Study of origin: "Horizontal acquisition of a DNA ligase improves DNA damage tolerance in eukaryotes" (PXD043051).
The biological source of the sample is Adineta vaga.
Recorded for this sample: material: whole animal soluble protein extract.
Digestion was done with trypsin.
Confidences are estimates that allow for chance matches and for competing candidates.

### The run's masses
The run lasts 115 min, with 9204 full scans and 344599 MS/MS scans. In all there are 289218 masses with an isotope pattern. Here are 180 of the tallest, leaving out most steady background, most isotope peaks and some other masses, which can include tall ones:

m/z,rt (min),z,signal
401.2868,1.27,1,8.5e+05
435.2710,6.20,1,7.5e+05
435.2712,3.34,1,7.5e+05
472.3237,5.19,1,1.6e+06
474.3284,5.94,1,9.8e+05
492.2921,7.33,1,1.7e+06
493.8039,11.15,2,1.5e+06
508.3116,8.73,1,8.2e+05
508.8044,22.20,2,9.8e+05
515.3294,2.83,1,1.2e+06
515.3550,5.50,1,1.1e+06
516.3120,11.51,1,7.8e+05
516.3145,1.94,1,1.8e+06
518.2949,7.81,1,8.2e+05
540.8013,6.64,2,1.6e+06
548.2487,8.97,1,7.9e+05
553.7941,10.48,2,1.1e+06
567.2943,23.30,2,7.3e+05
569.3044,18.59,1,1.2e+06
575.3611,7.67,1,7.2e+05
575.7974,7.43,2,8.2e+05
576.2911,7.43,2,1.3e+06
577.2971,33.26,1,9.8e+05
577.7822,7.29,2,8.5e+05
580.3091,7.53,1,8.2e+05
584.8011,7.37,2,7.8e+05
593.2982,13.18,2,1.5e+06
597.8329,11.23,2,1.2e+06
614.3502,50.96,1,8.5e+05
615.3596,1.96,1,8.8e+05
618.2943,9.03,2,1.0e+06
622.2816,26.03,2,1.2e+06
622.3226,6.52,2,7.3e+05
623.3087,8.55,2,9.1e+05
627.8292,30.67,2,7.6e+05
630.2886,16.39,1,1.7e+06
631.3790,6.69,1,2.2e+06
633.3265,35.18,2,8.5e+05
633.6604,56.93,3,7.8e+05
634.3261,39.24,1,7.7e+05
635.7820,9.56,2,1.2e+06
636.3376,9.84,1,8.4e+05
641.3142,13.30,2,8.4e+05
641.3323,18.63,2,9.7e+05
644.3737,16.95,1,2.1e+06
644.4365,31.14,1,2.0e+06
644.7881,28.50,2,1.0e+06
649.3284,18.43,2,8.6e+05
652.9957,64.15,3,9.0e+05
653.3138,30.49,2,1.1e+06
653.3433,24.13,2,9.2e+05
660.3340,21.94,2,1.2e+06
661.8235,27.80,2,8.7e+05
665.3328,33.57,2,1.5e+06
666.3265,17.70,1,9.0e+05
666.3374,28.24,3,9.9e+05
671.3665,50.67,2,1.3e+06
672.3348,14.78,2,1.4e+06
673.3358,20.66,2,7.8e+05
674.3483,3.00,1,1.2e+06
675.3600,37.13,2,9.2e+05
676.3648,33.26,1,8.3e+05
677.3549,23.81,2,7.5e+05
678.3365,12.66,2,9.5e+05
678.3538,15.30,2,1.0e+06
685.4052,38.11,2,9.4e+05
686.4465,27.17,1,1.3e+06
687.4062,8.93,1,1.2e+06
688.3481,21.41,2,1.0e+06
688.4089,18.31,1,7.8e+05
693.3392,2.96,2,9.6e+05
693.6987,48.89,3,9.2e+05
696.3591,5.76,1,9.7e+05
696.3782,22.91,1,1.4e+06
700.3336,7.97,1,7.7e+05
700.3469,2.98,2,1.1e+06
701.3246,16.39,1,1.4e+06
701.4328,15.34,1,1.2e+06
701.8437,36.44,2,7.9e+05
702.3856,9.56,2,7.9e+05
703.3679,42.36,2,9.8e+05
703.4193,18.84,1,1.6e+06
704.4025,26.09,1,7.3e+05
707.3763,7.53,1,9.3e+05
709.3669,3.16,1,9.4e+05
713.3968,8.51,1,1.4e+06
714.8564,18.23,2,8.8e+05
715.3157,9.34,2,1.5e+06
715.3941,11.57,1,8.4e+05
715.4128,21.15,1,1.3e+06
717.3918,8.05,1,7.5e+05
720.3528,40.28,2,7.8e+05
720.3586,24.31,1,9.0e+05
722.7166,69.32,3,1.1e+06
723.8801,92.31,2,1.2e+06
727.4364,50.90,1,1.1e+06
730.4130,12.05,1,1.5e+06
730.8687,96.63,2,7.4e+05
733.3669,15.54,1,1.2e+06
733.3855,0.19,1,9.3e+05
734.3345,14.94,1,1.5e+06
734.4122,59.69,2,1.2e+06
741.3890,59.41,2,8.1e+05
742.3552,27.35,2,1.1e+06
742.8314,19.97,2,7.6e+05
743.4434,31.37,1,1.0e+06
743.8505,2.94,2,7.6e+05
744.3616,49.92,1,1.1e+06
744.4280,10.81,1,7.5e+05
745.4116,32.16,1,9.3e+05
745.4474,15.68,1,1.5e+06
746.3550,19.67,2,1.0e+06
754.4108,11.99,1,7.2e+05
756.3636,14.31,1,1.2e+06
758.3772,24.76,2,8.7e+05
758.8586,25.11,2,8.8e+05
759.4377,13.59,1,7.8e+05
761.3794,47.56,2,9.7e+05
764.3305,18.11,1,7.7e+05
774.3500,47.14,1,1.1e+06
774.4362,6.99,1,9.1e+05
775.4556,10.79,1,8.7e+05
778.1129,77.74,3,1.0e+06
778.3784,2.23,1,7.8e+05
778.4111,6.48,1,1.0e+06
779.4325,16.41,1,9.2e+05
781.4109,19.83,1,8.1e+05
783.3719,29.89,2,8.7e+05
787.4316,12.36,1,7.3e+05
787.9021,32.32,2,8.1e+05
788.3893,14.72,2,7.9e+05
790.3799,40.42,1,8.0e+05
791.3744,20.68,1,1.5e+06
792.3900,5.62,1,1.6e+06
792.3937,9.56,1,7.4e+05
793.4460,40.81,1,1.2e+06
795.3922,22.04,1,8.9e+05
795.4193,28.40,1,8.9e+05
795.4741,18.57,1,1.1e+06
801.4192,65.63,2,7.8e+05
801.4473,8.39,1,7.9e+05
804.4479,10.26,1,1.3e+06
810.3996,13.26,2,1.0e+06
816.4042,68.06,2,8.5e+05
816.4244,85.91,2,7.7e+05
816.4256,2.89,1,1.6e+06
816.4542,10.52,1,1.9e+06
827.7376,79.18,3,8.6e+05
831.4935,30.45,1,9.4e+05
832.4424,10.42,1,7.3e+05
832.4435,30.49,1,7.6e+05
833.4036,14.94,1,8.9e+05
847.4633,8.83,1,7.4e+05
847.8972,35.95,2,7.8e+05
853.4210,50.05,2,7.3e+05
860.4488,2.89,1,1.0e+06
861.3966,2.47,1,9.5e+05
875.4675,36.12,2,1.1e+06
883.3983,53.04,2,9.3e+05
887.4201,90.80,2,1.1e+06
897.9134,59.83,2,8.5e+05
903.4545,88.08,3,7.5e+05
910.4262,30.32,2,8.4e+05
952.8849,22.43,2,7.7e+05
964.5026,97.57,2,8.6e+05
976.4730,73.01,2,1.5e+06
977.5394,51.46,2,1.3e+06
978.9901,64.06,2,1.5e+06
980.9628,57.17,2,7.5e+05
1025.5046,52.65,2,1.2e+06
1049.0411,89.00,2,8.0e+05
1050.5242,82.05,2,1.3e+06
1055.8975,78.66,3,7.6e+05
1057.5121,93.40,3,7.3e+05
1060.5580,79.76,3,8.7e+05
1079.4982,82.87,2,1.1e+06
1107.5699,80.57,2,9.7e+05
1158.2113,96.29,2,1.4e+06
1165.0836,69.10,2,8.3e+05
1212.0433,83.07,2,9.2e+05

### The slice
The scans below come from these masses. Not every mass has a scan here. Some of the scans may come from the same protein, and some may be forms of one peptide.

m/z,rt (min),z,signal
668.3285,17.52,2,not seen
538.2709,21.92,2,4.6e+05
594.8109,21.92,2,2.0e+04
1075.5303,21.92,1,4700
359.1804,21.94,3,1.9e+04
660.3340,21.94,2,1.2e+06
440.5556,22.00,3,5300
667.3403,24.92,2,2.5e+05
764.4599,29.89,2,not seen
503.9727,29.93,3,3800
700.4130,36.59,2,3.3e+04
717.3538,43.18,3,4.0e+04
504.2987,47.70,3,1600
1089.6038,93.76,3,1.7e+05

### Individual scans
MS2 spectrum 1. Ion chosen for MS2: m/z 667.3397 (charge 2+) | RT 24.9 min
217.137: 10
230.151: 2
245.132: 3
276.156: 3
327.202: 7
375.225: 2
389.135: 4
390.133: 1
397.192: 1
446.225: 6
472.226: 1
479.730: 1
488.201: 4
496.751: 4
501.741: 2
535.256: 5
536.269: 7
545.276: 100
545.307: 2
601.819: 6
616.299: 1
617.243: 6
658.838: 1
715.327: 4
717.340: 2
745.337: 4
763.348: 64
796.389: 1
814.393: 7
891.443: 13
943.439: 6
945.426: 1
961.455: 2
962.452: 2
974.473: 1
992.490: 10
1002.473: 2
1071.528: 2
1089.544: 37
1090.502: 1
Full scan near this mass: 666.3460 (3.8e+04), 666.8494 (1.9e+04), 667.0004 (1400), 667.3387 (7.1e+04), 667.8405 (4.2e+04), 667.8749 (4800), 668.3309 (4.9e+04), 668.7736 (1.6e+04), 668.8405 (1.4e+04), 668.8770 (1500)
Matches: no confident match

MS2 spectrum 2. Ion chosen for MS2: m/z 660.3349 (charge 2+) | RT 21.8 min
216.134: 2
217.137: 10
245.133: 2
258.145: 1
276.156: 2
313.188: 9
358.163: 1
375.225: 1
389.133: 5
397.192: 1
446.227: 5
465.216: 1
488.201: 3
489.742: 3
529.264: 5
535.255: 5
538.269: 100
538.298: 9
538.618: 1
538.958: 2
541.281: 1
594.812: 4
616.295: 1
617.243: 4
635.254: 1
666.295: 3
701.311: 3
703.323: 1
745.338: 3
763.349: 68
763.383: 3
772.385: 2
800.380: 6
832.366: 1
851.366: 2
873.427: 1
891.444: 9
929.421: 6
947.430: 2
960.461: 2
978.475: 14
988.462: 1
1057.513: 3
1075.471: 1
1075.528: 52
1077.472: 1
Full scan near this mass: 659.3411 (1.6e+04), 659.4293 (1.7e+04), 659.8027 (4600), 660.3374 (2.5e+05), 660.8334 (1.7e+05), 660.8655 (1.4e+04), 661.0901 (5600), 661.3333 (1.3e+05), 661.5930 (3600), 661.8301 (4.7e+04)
Matches: {"MIPSKPMC(cam)VEK": "almost certain"}
Protein: Elongation factor 1-alpha (EDS130_LOCUS36439, A0A815LK59, Adineta ricciae)
Ions assigned:
m/z 538.269: y9++
m/z 763.349: y6
m/z 1075.528: y9
m/z 978.475: y8
m/z 217.137: a2
m/z 891.444: y7
m/z 313.188: int PSK
m/z 446.227: y7++
m/z 535.255: y4
m/z 389.133: int PMC(cam)
m/z 529.264: y9-H2O++
m/z 617.243: int PMC(cam)VE
m/z 594.812: y10++
m/z 488.201: int PMC(cam)V
m/z 701.311: int PSKPMC(cam)
m/z 489.742: y8++
m/z 666.295: y5
m/z 745.338: y6-H2O
m/z 1057.513: y9-H2O
m/z 245.133: b2
m/z 216.134: int SK
m/z 276.156: y2
m/z 960.461: y8-H2O
m/z 258.145: y2-H2O
m/z 375.225: y3
m/z 873.427: y7-H2O
m/z 541.281: int PSKPM

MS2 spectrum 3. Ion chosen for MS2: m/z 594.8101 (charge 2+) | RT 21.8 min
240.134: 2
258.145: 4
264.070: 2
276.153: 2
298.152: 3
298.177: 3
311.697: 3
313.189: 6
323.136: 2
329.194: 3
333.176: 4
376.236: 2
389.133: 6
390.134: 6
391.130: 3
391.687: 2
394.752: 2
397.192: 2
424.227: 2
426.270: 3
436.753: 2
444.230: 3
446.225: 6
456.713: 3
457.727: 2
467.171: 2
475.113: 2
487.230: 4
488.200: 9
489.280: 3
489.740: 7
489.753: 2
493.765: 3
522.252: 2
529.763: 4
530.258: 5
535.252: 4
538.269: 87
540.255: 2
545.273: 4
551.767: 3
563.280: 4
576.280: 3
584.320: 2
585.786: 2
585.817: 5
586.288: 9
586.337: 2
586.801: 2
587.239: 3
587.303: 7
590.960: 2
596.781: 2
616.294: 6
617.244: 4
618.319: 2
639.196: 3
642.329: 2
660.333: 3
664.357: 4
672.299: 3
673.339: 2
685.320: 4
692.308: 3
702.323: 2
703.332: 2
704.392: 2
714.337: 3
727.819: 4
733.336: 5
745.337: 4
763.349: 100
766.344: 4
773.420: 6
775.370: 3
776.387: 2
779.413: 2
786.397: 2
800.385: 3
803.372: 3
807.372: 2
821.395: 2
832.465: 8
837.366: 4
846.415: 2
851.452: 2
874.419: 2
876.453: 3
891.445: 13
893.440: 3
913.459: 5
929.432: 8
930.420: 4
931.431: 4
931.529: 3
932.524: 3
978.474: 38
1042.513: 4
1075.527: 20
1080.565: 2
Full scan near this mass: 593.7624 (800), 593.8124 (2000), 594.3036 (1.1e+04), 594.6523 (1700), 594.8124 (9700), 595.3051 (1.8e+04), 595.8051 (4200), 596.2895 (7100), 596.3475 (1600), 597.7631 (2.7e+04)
Against scan 2, the neutral mass is about 131.05 Da lighter. The two peak together, so the shorter may have broken off the longer in the ion source. Shared peaks include that scan's y4, y6, y7, y7++, y8, y8++, y9 and y9++.
Matches: {"IPSKPMC(cam)VEK": "almost certain"}
Protein: Elongation factor 1-alpha (EDS130_LOCUS36439, A0A815LK59, Adineta ricciae)
Ions assigned:
m/z 763.349: y6
m/z 538.269: y9++
m/z 978.474: y8
m/z 1075.527: y9
m/z 891.445: y7
m/z 586.288: precursor-NH3++
m/z 488.200: int PMC(cam)V
m/z 489.740: y8++
m/z 446.225: y7++
m/z 313.189: int PSK
m/z 389.133: int PMC(cam)
m/z 913.459: b8
m/z 617.244: int PMC(cam)VE
m/z 258.145: y2-H2O
m/z 745.337: y6-H2O
m/z 535.252: y4
m/z 1042.513: b9
m/z 529.763: y9-NH3++
m/z 298.177: b3
m/z 426.270: b4
m/z 444.230: int SKPM
m/z 276.153: y2
m/z 874.419: y7-NH3

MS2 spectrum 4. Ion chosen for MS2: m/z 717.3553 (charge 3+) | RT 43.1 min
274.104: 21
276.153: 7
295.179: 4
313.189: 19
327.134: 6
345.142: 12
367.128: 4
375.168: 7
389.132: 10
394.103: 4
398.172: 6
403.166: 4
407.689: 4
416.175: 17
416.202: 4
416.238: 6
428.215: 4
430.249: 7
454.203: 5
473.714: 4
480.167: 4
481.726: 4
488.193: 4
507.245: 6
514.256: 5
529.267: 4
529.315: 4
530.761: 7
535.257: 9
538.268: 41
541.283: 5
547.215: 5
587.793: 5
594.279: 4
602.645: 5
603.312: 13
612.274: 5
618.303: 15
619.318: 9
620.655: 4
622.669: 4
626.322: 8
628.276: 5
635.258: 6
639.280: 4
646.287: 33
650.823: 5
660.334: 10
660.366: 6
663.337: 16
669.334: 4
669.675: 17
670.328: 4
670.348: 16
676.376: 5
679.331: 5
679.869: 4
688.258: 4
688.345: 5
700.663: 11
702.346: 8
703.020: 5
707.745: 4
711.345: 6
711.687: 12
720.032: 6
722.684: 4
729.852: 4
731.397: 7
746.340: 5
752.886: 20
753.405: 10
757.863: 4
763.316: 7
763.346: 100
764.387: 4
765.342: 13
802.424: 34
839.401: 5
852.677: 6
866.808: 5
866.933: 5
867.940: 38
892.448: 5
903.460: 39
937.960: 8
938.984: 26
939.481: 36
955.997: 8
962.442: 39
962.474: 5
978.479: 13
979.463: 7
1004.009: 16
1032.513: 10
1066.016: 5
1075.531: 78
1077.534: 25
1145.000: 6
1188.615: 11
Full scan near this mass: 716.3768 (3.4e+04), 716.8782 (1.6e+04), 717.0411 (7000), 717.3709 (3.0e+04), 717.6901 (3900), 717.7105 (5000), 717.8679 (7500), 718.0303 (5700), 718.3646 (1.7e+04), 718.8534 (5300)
Against scan 2, the neutral mass is about 830.39 Da heavier. The peaks in common include scan 2's y2, y4, y6 and y8. Shifted by that mass: scan 2's b2 to 1075.531 (b10 here).
Matches: {"SGEAAMVK(cam)MIPSKPMC(cam)VEK": "highly likely"}
Protein: Elongation factor 1-alpha (EDS130_LOCUS36439, A0A815LK59, Adineta ricciae)
Ions assigned:
m/z 763.346: y6
m/z 1075.531: b10
m/z 538.268: b10++
m/z 962.442: b9
m/z 903.460: y15++
m/z 867.940: y14++
m/z 939.481: y16++ iso1
m/z 802.424: y13++
m/z 646.287: b7
m/z 938.984: y16++
m/z 274.104: b3
m/z 752.886: y12++
m/z 313.189: int PSK
m/z 416.175: b5
m/z 978.479: y8
m/z 711.687: precursor-NH3+++
m/z 345.142: b4
m/z 1188.615: y10
m/z 389.132: int PMC(cam)
m/z 660.334: y11++
m/z 535.257: y4
m/z 937.960: b17++
m/z 626.322: y16+++
m/z 430.249: int K(cam)MI
m/z 276.153: y2
m/z 398.172: b5-H2O
m/z 327.134: b4-H2O
m/z 711.345: precursor-H2O+++
m/z 688.345: y18+++
m/z 628.276: b7-H2O
m/z 541.283: int PSKPM
m/z 547.215: b6
m/z 416.202: b8++
m/z 481.726: b9++
m/z 295.179: int PSK-H2O
m/z 529.315: int VK(cam)MI
m/z 669.334: y17+++
m/z 403.166: int EAAM
m/z 407.689: b8-NH3++
m/z 529.267: b10-H2O++

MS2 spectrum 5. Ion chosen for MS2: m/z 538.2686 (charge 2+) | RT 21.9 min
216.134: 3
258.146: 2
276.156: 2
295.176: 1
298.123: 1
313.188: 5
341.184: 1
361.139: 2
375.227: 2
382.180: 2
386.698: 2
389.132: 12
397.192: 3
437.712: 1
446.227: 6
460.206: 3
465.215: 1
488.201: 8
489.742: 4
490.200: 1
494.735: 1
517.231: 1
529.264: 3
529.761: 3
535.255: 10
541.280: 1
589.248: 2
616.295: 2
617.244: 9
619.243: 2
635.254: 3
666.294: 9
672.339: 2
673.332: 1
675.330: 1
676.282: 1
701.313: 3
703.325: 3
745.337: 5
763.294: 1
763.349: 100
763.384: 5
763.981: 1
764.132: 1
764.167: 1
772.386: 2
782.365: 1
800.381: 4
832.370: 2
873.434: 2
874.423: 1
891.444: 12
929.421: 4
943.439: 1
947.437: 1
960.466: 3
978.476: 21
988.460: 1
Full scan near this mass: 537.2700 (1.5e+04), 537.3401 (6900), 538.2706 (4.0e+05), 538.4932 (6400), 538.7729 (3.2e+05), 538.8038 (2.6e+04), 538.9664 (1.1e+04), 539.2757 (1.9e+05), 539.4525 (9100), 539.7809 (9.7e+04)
Against scan 3, the neutral mass is about 113.08 Da lighter. The two peak together, so the shorter may have broken off the longer in the ion source. Recurring here: that scan's y2, y4, y6, y7, y7++, y8 and y8++. Moved by the same mass: scan 3's b4 to 313.188 (b3 here), b8 to 800.381 (b7 here), b9 to 929.421 (b8 here).
Matches: {"PSKPMC(cam)VEK": "almost certain"}
Protein: Elongation factor 1-alpha (EDS130_LOCUS36439, A0A815LK59, Adineta ricciae)
Ions assigned:
m/z 763.349: y6
m/z 978.476: y8
m/z 891.444: y7
m/z 389.132: int PMC(cam)
m/z 535.255: y4
m/z 666.294: y5
m/z 617.244: int PMC(cam)VE
m/z 488.201: int PMC(cam)V
m/z 446.227: y7++
m/z 745.337: y6-H2O
m/z 313.188: b3
m/z 489.742: y8++
m/z 929.421: b8
m/z 800.381: b7
m/z 701.313: b6
m/z 216.134: int SK
m/z 529.761: precursor-H2O++ iso1
m/z 529.264: precursor-H2O++
m/z 960.466: y8-H2O
m/z 375.227: y3
m/z 258.146: y2-H2O
m/z 382.180: y6++
m/z 276.156: y2
m/z 873.434: y7-H2O
m/z 772.386: a7
m/z 874.423: y7-NH3
m/z 541.280: b5
m/z 437.712: y7-NH3++
m/z 465.215: b8++
m/z 295.176: b3-H2O
m/z 782.365: b7-H2O

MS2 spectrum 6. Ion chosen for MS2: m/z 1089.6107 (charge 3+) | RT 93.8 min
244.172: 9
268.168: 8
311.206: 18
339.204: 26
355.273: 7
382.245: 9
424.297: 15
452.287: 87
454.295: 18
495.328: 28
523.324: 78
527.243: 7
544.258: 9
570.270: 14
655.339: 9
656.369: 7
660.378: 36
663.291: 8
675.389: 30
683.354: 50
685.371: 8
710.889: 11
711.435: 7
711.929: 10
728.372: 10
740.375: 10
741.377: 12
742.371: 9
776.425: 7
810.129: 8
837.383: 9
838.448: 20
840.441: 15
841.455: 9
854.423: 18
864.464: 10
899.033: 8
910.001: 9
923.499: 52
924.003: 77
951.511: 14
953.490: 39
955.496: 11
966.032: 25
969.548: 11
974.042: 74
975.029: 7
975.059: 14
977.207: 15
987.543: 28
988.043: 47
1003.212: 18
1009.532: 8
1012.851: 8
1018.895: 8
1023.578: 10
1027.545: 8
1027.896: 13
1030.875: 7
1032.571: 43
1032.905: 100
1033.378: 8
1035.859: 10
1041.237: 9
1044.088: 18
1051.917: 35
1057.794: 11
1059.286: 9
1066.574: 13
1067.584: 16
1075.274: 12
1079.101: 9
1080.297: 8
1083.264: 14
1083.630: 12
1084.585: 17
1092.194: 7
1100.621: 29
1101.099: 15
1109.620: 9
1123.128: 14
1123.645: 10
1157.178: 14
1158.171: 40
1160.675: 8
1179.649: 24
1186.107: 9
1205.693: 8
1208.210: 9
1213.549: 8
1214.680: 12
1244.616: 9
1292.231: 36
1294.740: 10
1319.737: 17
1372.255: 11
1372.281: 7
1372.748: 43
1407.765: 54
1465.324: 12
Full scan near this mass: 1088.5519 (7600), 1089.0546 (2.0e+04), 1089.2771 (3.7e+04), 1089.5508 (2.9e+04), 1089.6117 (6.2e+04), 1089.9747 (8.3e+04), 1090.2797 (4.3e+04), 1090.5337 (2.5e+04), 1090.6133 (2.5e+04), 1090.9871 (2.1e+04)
Matches: unassigned

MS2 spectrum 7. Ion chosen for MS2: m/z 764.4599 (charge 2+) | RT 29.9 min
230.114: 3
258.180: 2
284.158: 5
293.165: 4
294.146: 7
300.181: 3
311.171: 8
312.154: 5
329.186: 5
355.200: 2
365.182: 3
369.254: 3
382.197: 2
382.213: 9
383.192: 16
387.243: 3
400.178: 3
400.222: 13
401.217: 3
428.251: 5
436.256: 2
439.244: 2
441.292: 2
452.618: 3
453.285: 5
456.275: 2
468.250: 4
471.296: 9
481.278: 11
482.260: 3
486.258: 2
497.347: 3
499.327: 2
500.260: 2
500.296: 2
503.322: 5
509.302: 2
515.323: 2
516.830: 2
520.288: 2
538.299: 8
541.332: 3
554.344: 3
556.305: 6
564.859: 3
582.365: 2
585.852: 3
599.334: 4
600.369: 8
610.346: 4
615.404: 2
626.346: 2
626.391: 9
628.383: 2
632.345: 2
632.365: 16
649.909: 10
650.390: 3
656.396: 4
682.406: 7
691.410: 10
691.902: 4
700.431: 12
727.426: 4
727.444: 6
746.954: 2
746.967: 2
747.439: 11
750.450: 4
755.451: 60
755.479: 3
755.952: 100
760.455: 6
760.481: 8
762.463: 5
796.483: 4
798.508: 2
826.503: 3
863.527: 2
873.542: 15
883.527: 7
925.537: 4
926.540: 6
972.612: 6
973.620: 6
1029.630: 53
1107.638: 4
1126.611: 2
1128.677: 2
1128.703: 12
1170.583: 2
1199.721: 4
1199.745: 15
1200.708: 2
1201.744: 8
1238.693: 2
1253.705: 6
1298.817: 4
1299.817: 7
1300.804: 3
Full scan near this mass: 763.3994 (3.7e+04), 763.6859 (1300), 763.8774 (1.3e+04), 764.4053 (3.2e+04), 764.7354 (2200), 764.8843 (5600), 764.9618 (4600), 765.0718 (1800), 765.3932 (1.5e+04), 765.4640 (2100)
Matches: {"QTVAVGVIKEVEKK": "almost certain"}
Protein: Elongation factor 1-alpha (EDS130_LOCUS36439, A0A815LK59, Adineta ricciae)
Ions assigned:
m/z 755.952: precursor-NH3++
m/z 755.451: precursor-H2O++
m/z 1029.630: y9
m/z 632.365: y5
m/z 383.192: b4-NH3
m/z 1199.745: y11
m/z 873.542: y7
m/z 400.222: b4
m/z 1128.703: y10
m/z 700.431: y13++
m/z 481.278: b5-H2O
m/z 691.410: b13++
m/z 649.909: y12++
m/z 382.213: b4-H2O
m/z 311.171: b3-H2O
m/z 600.369: y11++
m/z 538.299: b6-H2O
m/z 682.406: b13-H2O++
m/z 973.620: y8 iso1
m/z 1253.705: b12
m/z 556.305: b6
m/z 972.612: y8
m/z 760.455: y6
m/z 312.154: b3-NH3
m/z 329.186: b3
m/z 503.322: y4
m/z 750.450: b8-H2O
m/z 1107.638: b11-NH3
m/z 1298.817: y12
m/z 482.260: b5-NH3
m/z 230.114: b2
m/z 564.859: y10++
m/z 369.254: int VGVI
m/z 486.258: int KEVE
m/z 258.180: y2-NH3
m/z 515.323: y9++

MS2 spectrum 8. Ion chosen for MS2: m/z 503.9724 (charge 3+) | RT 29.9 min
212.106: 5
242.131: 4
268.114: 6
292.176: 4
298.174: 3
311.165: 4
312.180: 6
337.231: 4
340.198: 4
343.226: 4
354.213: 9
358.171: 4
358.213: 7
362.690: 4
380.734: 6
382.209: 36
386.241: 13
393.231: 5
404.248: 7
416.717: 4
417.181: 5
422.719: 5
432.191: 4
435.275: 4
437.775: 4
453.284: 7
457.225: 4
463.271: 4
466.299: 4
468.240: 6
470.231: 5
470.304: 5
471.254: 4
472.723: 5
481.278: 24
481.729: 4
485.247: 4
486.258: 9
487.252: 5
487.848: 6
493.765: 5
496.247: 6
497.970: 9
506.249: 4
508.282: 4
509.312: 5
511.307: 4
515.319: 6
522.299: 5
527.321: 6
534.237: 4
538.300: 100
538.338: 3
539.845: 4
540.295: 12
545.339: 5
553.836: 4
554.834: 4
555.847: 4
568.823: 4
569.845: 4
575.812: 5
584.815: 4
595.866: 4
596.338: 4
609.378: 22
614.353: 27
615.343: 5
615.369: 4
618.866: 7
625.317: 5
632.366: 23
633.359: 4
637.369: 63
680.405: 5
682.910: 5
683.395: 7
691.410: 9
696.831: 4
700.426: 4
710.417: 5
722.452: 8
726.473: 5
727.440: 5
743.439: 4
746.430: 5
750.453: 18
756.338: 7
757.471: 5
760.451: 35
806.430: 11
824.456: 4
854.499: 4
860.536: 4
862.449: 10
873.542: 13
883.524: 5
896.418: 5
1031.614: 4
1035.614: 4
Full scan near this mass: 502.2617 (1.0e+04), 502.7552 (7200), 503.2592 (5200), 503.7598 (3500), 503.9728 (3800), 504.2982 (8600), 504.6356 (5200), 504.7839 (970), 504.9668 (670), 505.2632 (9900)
Against scan 7, this peptide measures about 18.01 Da lighter. Recurring here: that scan's y5, y6, y7 and y9++. Shifted by that mass: that scan's b2 to 212.106, b4 to 382.209, b6 to 538.300.
Matches: {"QT(-h2o)VAVGVIKEVEKK": "more likely than not"}
Protein: Elongation factor 1-alpha (EDS130_LOCUS36439, A0A815LK59, Adineta ricciae), if the peptide is right
Ions assigned:
m/z 538.300: b6
m/z 637.369: b7
m/z 382.209: b4
m/z 760.451: y6
m/z 614.353: y5-H2O
m/z 481.278: b5
m/z 632.366: y5
m/z 750.453: b8
m/z 386.241: y3-H2O
m/z 873.542: y7
m/z 497.970: precursor-H2O+++
m/z 486.258: int KEVE
m/z 354.213: a4
m/z 453.284: a5
m/z 404.248: y3
m/z 380.734: y6++
m/z 515.319: y9++
m/z 615.343: y5-NH3
m/z 212.106: b2
m/z 682.910: y13-NH3++
m/z 553.836: b11++
m/z 555.847: y10-H2O++
m/z 463.271: b5-H2O
m/z 743.439: y6-NH3
m/z 860.536: b9-H2O

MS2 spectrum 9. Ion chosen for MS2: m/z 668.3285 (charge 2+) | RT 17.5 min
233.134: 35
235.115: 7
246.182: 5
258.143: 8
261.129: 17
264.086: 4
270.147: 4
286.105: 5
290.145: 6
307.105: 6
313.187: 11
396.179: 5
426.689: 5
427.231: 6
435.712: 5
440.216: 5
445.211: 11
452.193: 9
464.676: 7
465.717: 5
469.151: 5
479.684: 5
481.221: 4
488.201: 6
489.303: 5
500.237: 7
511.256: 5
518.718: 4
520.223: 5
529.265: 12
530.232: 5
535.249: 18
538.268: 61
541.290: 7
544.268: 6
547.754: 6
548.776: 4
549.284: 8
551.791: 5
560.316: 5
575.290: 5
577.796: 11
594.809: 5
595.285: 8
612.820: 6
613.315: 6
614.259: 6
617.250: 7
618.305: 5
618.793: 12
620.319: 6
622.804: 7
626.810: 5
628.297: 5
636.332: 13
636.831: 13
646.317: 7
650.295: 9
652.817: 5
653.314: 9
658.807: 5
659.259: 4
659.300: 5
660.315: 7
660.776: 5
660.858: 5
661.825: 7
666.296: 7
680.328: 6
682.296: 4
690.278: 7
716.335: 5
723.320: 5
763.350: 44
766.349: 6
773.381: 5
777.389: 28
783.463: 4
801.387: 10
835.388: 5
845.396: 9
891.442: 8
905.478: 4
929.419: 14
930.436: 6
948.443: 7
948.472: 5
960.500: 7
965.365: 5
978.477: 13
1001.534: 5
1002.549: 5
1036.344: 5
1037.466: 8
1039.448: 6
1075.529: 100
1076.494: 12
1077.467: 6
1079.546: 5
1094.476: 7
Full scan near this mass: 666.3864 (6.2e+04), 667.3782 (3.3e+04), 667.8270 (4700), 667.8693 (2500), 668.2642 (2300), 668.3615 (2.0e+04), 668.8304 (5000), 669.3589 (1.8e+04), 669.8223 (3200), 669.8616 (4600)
Relative to scan 2, this peptide measures about 15.99 Da heavier. Shared peaks include scan 2's y4, y5, y6, y7, y8, y9, y9++ and y10++.
Matches: {"M(ox)IPSKPMC(cam)VEK": "almost certain"}
Protein: Elongation factor 1-alpha (EDS130_LOCUS36439, A0A815LK59, Adineta ricciae)
Ions assigned:
m/z 1075.529: y9
m/z 538.268: y9++
m/z 763.350: y6
m/z 233.134: a2
m/z 535.249: y4
m/z 261.129: b2
m/z 636.831: precursor-CH4SO++ iso1
m/z 636.332: precursor-CH4SO++
m/z 978.477: y8
m/z 529.265: y9-H2O++
m/z 313.187: int PSK
m/z 445.211: b4
m/z 891.442: y7
m/z 258.143: y2-H2O
m/z 595.285: b10++
m/z 666.296: y5
m/z 488.201: int PMC(cam)V
m/z 594.809: y10++
m/z 481.221: b8++

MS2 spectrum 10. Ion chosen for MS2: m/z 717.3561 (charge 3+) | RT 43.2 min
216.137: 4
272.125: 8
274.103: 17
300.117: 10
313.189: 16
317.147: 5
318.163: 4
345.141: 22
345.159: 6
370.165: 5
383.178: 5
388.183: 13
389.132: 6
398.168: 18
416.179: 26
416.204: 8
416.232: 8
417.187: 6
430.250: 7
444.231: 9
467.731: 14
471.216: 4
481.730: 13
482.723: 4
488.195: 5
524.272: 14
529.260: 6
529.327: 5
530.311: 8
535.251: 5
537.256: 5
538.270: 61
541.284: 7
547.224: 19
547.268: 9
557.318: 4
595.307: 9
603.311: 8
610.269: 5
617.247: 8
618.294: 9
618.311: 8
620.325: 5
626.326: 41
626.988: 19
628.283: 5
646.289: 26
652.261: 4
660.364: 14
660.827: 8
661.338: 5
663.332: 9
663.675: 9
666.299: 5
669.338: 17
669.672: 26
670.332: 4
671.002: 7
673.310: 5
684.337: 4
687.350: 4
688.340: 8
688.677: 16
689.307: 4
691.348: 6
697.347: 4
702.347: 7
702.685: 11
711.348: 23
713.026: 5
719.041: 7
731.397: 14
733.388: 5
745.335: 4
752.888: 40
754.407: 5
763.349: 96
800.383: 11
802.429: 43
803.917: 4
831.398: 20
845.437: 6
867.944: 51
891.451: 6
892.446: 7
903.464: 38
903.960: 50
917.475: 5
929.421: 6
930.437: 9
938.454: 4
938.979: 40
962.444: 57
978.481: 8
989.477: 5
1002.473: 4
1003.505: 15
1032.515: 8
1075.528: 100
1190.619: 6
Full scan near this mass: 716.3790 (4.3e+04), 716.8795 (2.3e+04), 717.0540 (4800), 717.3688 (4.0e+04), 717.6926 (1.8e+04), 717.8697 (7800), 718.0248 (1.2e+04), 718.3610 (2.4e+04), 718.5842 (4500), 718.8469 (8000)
The same precursor as scan 4 and at about the same time. Shared peaks include that scan's y12++, y13++, y14++, y15++, y16++, y16+++, y17+++ and y18+++.
Matches: {"SGEAAMVK(cam)MIPSKPMC(cam)VEK": "highly likely"}
Protein: Elongation factor 1-alpha (EDS130_LOCUS36439, A0A815LK59, Adineta ricciae)
Ions assigned:
m/z 1075.528: b10
m/z 763.349: y6
m/z 538.270: b10++
m/z 962.444: b9
m/z 867.944: y14++
m/z 903.960: y15++ iso1
m/z 802.429: y13++
m/z 626.326: y16+++
m/z 752.888: y12++
m/z 938.979: y16++
m/z 903.464: y15++
m/z 416.179: b5
m/z 669.672: y17+++ iso1
m/z 646.289: b7
m/z 711.348: precursor-H2O+++
m/z 345.141: b4
m/z 831.398: b8
m/z 547.224: b6
m/z 398.168: b5-H2O
m/z 669.338: y17+++
m/z 274.103: b3
m/z 313.189: int PSK
m/z 688.677: y18+++ iso1
m/z 1003.505: y17++
m/z 388.183: a5
m/z 481.730: b9++
m/z 444.231: int SKPM
m/z 618.294: a7
m/z 688.340: y18+++
m/z 978.481: y8
m/z 272.125: int EAA
m/z 416.232: int MVK(cam)
m/z 416.204: b8++
m/z 617.247: int PMC(cam)VE
m/z 541.284: int PSKPM
m/z 430.250: int K(cam)MI
m/z 891.451: y7
m/z 389.132: int PMC(cam)
m/z 529.260: b10-H2O++
m/z 317.147: a4
m/z 535.251: y4
m/z 628.283: b7-H2O
m/z 666.299: y5
m/z 745.335: y6-H2O
m/z 1002.473: b18++
m/z 216.137: int SK

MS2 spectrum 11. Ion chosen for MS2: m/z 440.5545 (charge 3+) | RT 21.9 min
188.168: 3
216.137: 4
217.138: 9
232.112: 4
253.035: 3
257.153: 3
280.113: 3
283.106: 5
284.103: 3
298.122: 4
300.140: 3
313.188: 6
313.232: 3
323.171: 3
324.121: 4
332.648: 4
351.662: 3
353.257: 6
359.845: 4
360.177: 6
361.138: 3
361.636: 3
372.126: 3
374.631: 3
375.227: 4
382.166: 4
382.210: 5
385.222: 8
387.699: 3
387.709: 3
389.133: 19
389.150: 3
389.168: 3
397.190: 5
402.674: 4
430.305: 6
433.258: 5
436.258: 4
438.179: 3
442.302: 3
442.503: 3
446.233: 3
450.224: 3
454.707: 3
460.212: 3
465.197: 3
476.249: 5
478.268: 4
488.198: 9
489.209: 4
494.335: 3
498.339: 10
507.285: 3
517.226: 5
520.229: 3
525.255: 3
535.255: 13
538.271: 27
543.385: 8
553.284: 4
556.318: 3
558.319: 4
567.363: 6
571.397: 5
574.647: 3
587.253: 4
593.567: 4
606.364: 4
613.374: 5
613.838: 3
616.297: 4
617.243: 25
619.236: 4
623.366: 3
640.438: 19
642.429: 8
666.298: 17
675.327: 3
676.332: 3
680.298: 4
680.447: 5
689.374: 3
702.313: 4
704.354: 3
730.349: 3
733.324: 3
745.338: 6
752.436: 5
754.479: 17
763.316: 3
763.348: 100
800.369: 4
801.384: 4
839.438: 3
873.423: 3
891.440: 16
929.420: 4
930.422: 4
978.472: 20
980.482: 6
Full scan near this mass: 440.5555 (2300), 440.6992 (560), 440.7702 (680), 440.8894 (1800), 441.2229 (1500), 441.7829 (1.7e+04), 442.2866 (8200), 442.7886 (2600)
Same neutral mass as scan 2, in a different charge state and at about the same time. Recurring here: that scan's y3, y4, y5, y6, y7, y7++, y8 and y9++.
Matches: {"MIPSKPMC(cam)VEK": "almost certain"}
Protein: Elongation factor 1-alpha (EDS130_LOCUS36439, A0A815LK59, Adineta ricciae)
Ions assigned:
m/z 763.348: y6
m/z 538.271: y9++
m/z 617.243: int PMC(cam)VE
m/z 978.472: y8
m/z 389.133: int PMC(cam)
m/z 666.298: y5
m/z 891.440: y7
m/z 535.255: y4
m/z 488.198: int PMC(cam)V
m/z 217.138: a2
m/z 745.338: y6-H2O
m/z 313.188: int PSK
m/z 517.226: int KPMC(cam)
m/z 375.227: y3
m/z 389.150: int C(cam)VE
m/z 873.423: y7-H2O
m/z 446.233: y7++

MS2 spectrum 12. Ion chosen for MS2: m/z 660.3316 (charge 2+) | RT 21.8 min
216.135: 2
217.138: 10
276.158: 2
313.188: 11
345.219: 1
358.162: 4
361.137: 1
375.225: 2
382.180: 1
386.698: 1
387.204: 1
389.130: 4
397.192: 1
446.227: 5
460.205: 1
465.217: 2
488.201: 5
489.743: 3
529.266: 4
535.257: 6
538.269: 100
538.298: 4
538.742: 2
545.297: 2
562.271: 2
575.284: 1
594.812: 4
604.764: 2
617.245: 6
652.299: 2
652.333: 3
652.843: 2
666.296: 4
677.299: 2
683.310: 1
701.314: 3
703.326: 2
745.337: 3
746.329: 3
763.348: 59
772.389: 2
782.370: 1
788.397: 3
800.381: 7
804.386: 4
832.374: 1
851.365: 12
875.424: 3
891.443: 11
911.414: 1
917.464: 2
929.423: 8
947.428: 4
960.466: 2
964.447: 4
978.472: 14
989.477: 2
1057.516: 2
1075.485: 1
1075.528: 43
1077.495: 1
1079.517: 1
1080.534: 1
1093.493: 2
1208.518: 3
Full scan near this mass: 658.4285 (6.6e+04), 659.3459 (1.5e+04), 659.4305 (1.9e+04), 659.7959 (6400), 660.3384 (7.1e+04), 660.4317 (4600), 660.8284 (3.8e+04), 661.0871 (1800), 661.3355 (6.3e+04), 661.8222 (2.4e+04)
Same precursor as scan 2 and at about the same time. The peaks in common include scan 2's y6, y7, y7++, y8, y8++, y9, y9++ and y10++.
Matches: {"MIPSKPMC(cam)VEK": "almost certain"}
Protein: Elongation factor 1-alpha (EDS130_LOCUS36439, A0A815LK59, Adineta ricciae)
Ions assigned:
m/z 538.269: y9++
m/z 763.348: y6
m/z 1075.528: y9
m/z 978.472: y8
m/z 891.443: y7
m/z 313.188: int PSK
m/z 217.138: a2
m/z 617.245: int PMC(cam)VE
m/z 535.257: y4
m/z 488.201: int PMC(cam)V
m/z 446.227: y7++
m/z 594.812: y10++
m/z 666.296: y5
m/z 389.130: int PMC(cam)
m/z 529.266: y9-H2O++
m/z 745.337: y6-H2O
m/z 746.329: y6-NH3
m/z 701.314: int PSKPMC(cam)
m/z 489.743: y8++
m/z 1057.516: y9-H2O
m/z 216.135: int SK
m/z 276.158: y2
m/z 375.225: y3
m/z 960.466: y8-H2O
m/z 382.180: y6++

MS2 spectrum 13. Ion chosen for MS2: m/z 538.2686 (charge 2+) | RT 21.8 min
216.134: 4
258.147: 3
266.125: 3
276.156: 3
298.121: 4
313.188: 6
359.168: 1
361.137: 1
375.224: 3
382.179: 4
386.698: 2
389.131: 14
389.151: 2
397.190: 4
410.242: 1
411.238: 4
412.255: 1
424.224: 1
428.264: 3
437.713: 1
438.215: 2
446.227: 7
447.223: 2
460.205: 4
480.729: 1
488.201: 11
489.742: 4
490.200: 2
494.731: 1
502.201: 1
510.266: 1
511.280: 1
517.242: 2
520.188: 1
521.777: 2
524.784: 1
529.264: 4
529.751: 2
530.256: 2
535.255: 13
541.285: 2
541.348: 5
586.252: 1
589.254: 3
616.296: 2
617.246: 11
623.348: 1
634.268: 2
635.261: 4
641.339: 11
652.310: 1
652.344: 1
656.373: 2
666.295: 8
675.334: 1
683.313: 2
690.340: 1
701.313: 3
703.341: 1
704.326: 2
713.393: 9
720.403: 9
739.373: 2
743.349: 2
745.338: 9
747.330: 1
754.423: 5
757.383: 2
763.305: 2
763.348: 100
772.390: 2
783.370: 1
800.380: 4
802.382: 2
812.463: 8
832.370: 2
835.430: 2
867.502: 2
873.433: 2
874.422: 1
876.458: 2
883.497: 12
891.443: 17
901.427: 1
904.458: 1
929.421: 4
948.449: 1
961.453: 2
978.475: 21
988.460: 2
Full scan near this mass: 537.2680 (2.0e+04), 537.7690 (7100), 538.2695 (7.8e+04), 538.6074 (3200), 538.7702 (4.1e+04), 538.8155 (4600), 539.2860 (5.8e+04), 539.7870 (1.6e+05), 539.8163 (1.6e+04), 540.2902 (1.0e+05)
The same precursor as scan 5 and at about the same time. Recurring here: scan 5's y4, y5, y6, y6++, y7, y7++, y8 and y8++.
Matches: {"PSKPMC(cam)VEK": "almost certain"}
Protein: Elongation factor 1-alpha (EDS130_LOCUS36439, A0A815LK59, Adineta ricciae)
Ions assigned:
m/z 763.348: y6
m/z 978.475: y8
m/z 891.443: y7
m/z 389.131: int PMC(cam)
m/z 535.255: y4
m/z 488.201: int PMC(cam)V
m/z 617.246: int PMC(cam)VE
m/z 745.338: y6-H2O
m/z 666.295: y5
m/z 446.227: y7++
m/z 313.188: b3
m/z 929.421: b8
m/z 489.742: y8++
m/z 216.134: int SK
m/z 382.179: y6++
m/z 800.380: b7
m/z 529.264: precursor-H2O++
m/z 375.224: y3
m/z 258.147: y2-H2O
m/z 701.313: b6
m/z 276.156: y2
m/z 389.151: int C(cam)VE
m/z 530.256: precursor-NH3++ iso1
m/z 541.285: b5
m/z 772.390: a7
m/z 961.453: y8-NH3
m/z 529.751: precursor-NH3++
m/z 438.215: y7-NH3++ iso1
m/z 873.433: y7-H2O
m/z 517.242: y4-H2O
m/z 437.713: y7-NH3++
m/z 520.188: int MC(cam)VE
m/z 874.422: y7-NH3
m/z 901.427: a8
m/z 410.242: b4

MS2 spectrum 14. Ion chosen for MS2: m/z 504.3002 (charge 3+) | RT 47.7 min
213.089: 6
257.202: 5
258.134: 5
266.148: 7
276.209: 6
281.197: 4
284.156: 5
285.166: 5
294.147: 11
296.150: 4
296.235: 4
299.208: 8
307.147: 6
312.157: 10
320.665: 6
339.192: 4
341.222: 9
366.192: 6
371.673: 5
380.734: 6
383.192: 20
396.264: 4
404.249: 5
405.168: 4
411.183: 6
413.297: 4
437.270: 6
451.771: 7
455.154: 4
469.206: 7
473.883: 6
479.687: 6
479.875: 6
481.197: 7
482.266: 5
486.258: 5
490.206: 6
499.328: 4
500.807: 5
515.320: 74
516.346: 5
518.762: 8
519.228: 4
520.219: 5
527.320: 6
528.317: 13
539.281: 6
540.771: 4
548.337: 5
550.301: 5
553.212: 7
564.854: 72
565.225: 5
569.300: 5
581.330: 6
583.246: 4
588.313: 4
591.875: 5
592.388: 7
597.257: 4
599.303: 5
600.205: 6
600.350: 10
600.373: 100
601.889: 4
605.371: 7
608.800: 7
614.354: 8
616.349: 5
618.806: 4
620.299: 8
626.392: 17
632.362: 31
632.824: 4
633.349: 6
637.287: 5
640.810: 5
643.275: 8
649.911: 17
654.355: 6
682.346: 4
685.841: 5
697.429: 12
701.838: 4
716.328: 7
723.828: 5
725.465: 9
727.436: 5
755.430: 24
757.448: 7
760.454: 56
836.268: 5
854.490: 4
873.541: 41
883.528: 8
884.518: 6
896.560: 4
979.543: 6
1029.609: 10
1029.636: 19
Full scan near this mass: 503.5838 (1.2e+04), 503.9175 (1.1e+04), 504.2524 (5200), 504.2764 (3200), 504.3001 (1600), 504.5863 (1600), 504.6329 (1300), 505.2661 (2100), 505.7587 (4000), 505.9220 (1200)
Relative to scan 7, the neutral mass is about 17.03 Da lighter. Shared peaks include that scan's y5, y6, y7, y9, y9++, y10++, y11++ and y12++. Shifted by that mass: scan 7's b2 to 213.089, b3 to 312.157, b4 to 383.192, b6 to 539.281.
Matches: {"(pyro)-QTVAVGVIKEVEKK": "almost certain"}
Protein: Elongation factor 1-alpha (EDS130_LOCUS36439, A0A815LK59, Adineta ricciae)
Ions assigned:
m/z 600.373: y11++
m/z 515.320: y9++
m/z 564.854: y10++
m/z 760.454: y6
m/z 873.541: y7
m/z 632.362: y5
m/z 383.192: b4
m/z 1029.636: y9
m/z 649.911: y12++
m/z 294.147: b3-H2O
m/z 312.157: b3
m/z 614.354: y5-H2O
m/z 437.270: y7++
m/z 539.281: b6
m/z 213.089: b2
m/z 380.734: y6++
m/z 284.156: a3
m/z 486.258: int KEVE
m/z 482.266: b5
m/z 404.249: y3

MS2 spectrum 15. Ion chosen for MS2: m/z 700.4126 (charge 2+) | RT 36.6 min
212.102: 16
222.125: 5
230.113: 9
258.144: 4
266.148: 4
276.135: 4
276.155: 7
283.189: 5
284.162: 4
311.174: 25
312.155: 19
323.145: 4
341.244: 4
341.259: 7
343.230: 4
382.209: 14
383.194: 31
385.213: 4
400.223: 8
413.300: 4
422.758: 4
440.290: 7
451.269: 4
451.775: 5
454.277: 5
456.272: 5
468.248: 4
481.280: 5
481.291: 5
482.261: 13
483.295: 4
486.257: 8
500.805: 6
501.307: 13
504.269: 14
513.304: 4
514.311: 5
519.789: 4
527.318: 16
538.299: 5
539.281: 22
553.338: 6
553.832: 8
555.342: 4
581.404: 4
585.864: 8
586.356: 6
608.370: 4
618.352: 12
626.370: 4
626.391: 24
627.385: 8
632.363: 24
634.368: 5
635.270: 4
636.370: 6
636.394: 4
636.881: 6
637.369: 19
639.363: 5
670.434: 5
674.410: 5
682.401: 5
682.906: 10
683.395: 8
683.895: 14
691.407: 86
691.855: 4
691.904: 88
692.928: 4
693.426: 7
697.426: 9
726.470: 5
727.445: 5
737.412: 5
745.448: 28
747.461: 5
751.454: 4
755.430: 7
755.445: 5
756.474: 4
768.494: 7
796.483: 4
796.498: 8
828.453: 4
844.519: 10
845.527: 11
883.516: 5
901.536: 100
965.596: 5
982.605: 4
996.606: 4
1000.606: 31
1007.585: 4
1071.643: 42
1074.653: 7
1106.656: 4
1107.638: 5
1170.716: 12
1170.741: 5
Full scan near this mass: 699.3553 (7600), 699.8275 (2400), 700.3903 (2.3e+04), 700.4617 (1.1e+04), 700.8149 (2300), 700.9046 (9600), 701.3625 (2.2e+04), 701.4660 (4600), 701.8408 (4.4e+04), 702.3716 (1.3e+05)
Against scan 7, the neutral mass is about 128.09 Da lighter. Shared peaks include scan 7's b2 and b4. Shifted by that mass: scan 7's y5 to 504.269 (y4 here), y6 to 632.363 (y5 here), y7 to 745.448 (y6 here), y8 to 844.519 (y7 here), y9 to 901.536 (y8 here).
Matches: {"QTVAVGVIKEVEK": "almost certain"}
Protein: Elongation factor 1-alpha (EDS130_LOCUS36439, A0A815LK59, Adineta ricciae)
Ions assigned:
m/z 901.536: y8
m/z 691.904: precursor-NH3++
m/z 691.407: precursor-H2O++
m/z 1071.643: y10
m/z 383.194: b4-NH3
m/z 1000.606: y9
m/z 745.448: y6
m/z 311.174: b3-H2O
m/z 632.363: y5
m/z 539.281: b6-NH3
m/z 637.369: b7-H2O
m/z 312.155: b3-NH3
m/z 212.102: b2-H2O
m/z 527.318: y10-H2O++
m/z 504.269: y4
m/z 382.209: b4-H2O
m/z 482.261: b5-NH3
m/z 1170.716: y11
m/z 618.352: b12-H2O++
m/z 844.519: y7
m/z 230.113: b2
m/z 400.223: b4
m/z 553.832: b11-H2O++
m/z 486.257: y4-H2O
m/z 627.385: y12-H2O++
m/z 585.864: y11++
m/z 276.155: y2
m/z 500.805: y9++
m/z 727.445: y6-H2O
m/z 883.516: y8-H2O
m/z 1107.638: b11-NH3
m/z 481.280: b5-H2O
m/z 538.299: b6-H2O
m/z 258.144: y2-H2O
m/z 422.758: y7++
m/z 1106.656: b11-H2O
m/z 982.605: y9-H2O
m/z 1007.585: b10-H2O
m/z 451.269: y8++
m/z 513.304: b10++

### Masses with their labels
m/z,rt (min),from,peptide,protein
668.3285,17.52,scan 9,M(ox)IPSKPMC(cam)VEK,Elongation factor 1-alpha (A0A815LK59)
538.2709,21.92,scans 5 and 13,PSKPMC(cam)VEK,Elongation factor 1-alpha (A0A815LK59)
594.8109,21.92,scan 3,IPSKPMC(cam)VEK,Elongation factor 1-alpha (A0A815LK59)
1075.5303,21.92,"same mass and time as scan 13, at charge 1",PSKPMC(cam)VEK,Elongation factor 1-alpha (A0A815LK59)
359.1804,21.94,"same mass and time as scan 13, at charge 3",PSKPMC(cam)VEK,Elongation factor 1-alpha (A0A815LK59)
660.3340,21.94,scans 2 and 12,MIPSKPMC(cam)VEK,Elongation factor 1-alpha (A0A815LK59)
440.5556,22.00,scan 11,MIPSKPMC(cam)VEK,Elongation factor 1-alpha (A0A815LK59)
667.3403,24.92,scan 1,unassigned,-
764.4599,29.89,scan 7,QTVAVGVIKEVEKK,Elongation factor 1-alpha (A0A815LK59)
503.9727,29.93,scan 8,QT(-h2o)VAVGVIKEVEKK (uncertain),"Elongation factor 1-alpha (A0A815LK59), if the peptide is right"
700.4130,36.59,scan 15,QTVAVGVIKEVEK,Elongation factor 1-alpha (A0A815LK59)
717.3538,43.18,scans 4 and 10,SGEAAMVK(cam)MIPSKPMC(cam)VEK,Elongation factor 1-alpha (A0A815LK59)
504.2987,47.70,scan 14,(pyro)-QTVAVGVIKEVEKK,Elongation factor 1-alpha (A0A815LK59)
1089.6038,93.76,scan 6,unassigned,-

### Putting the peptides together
- Scans 2, 3, 4, 5, 7, 9, 10, 11, 12, 13, 14 and 15: 6 peptides of Elongation factor 1-alpha (EDS130_LOCUS36439, A0A815LK59, Adineta ricciae). These scans cover residues 396-414 and 431-444 of its 464 residues. Scan 8 may belong here too.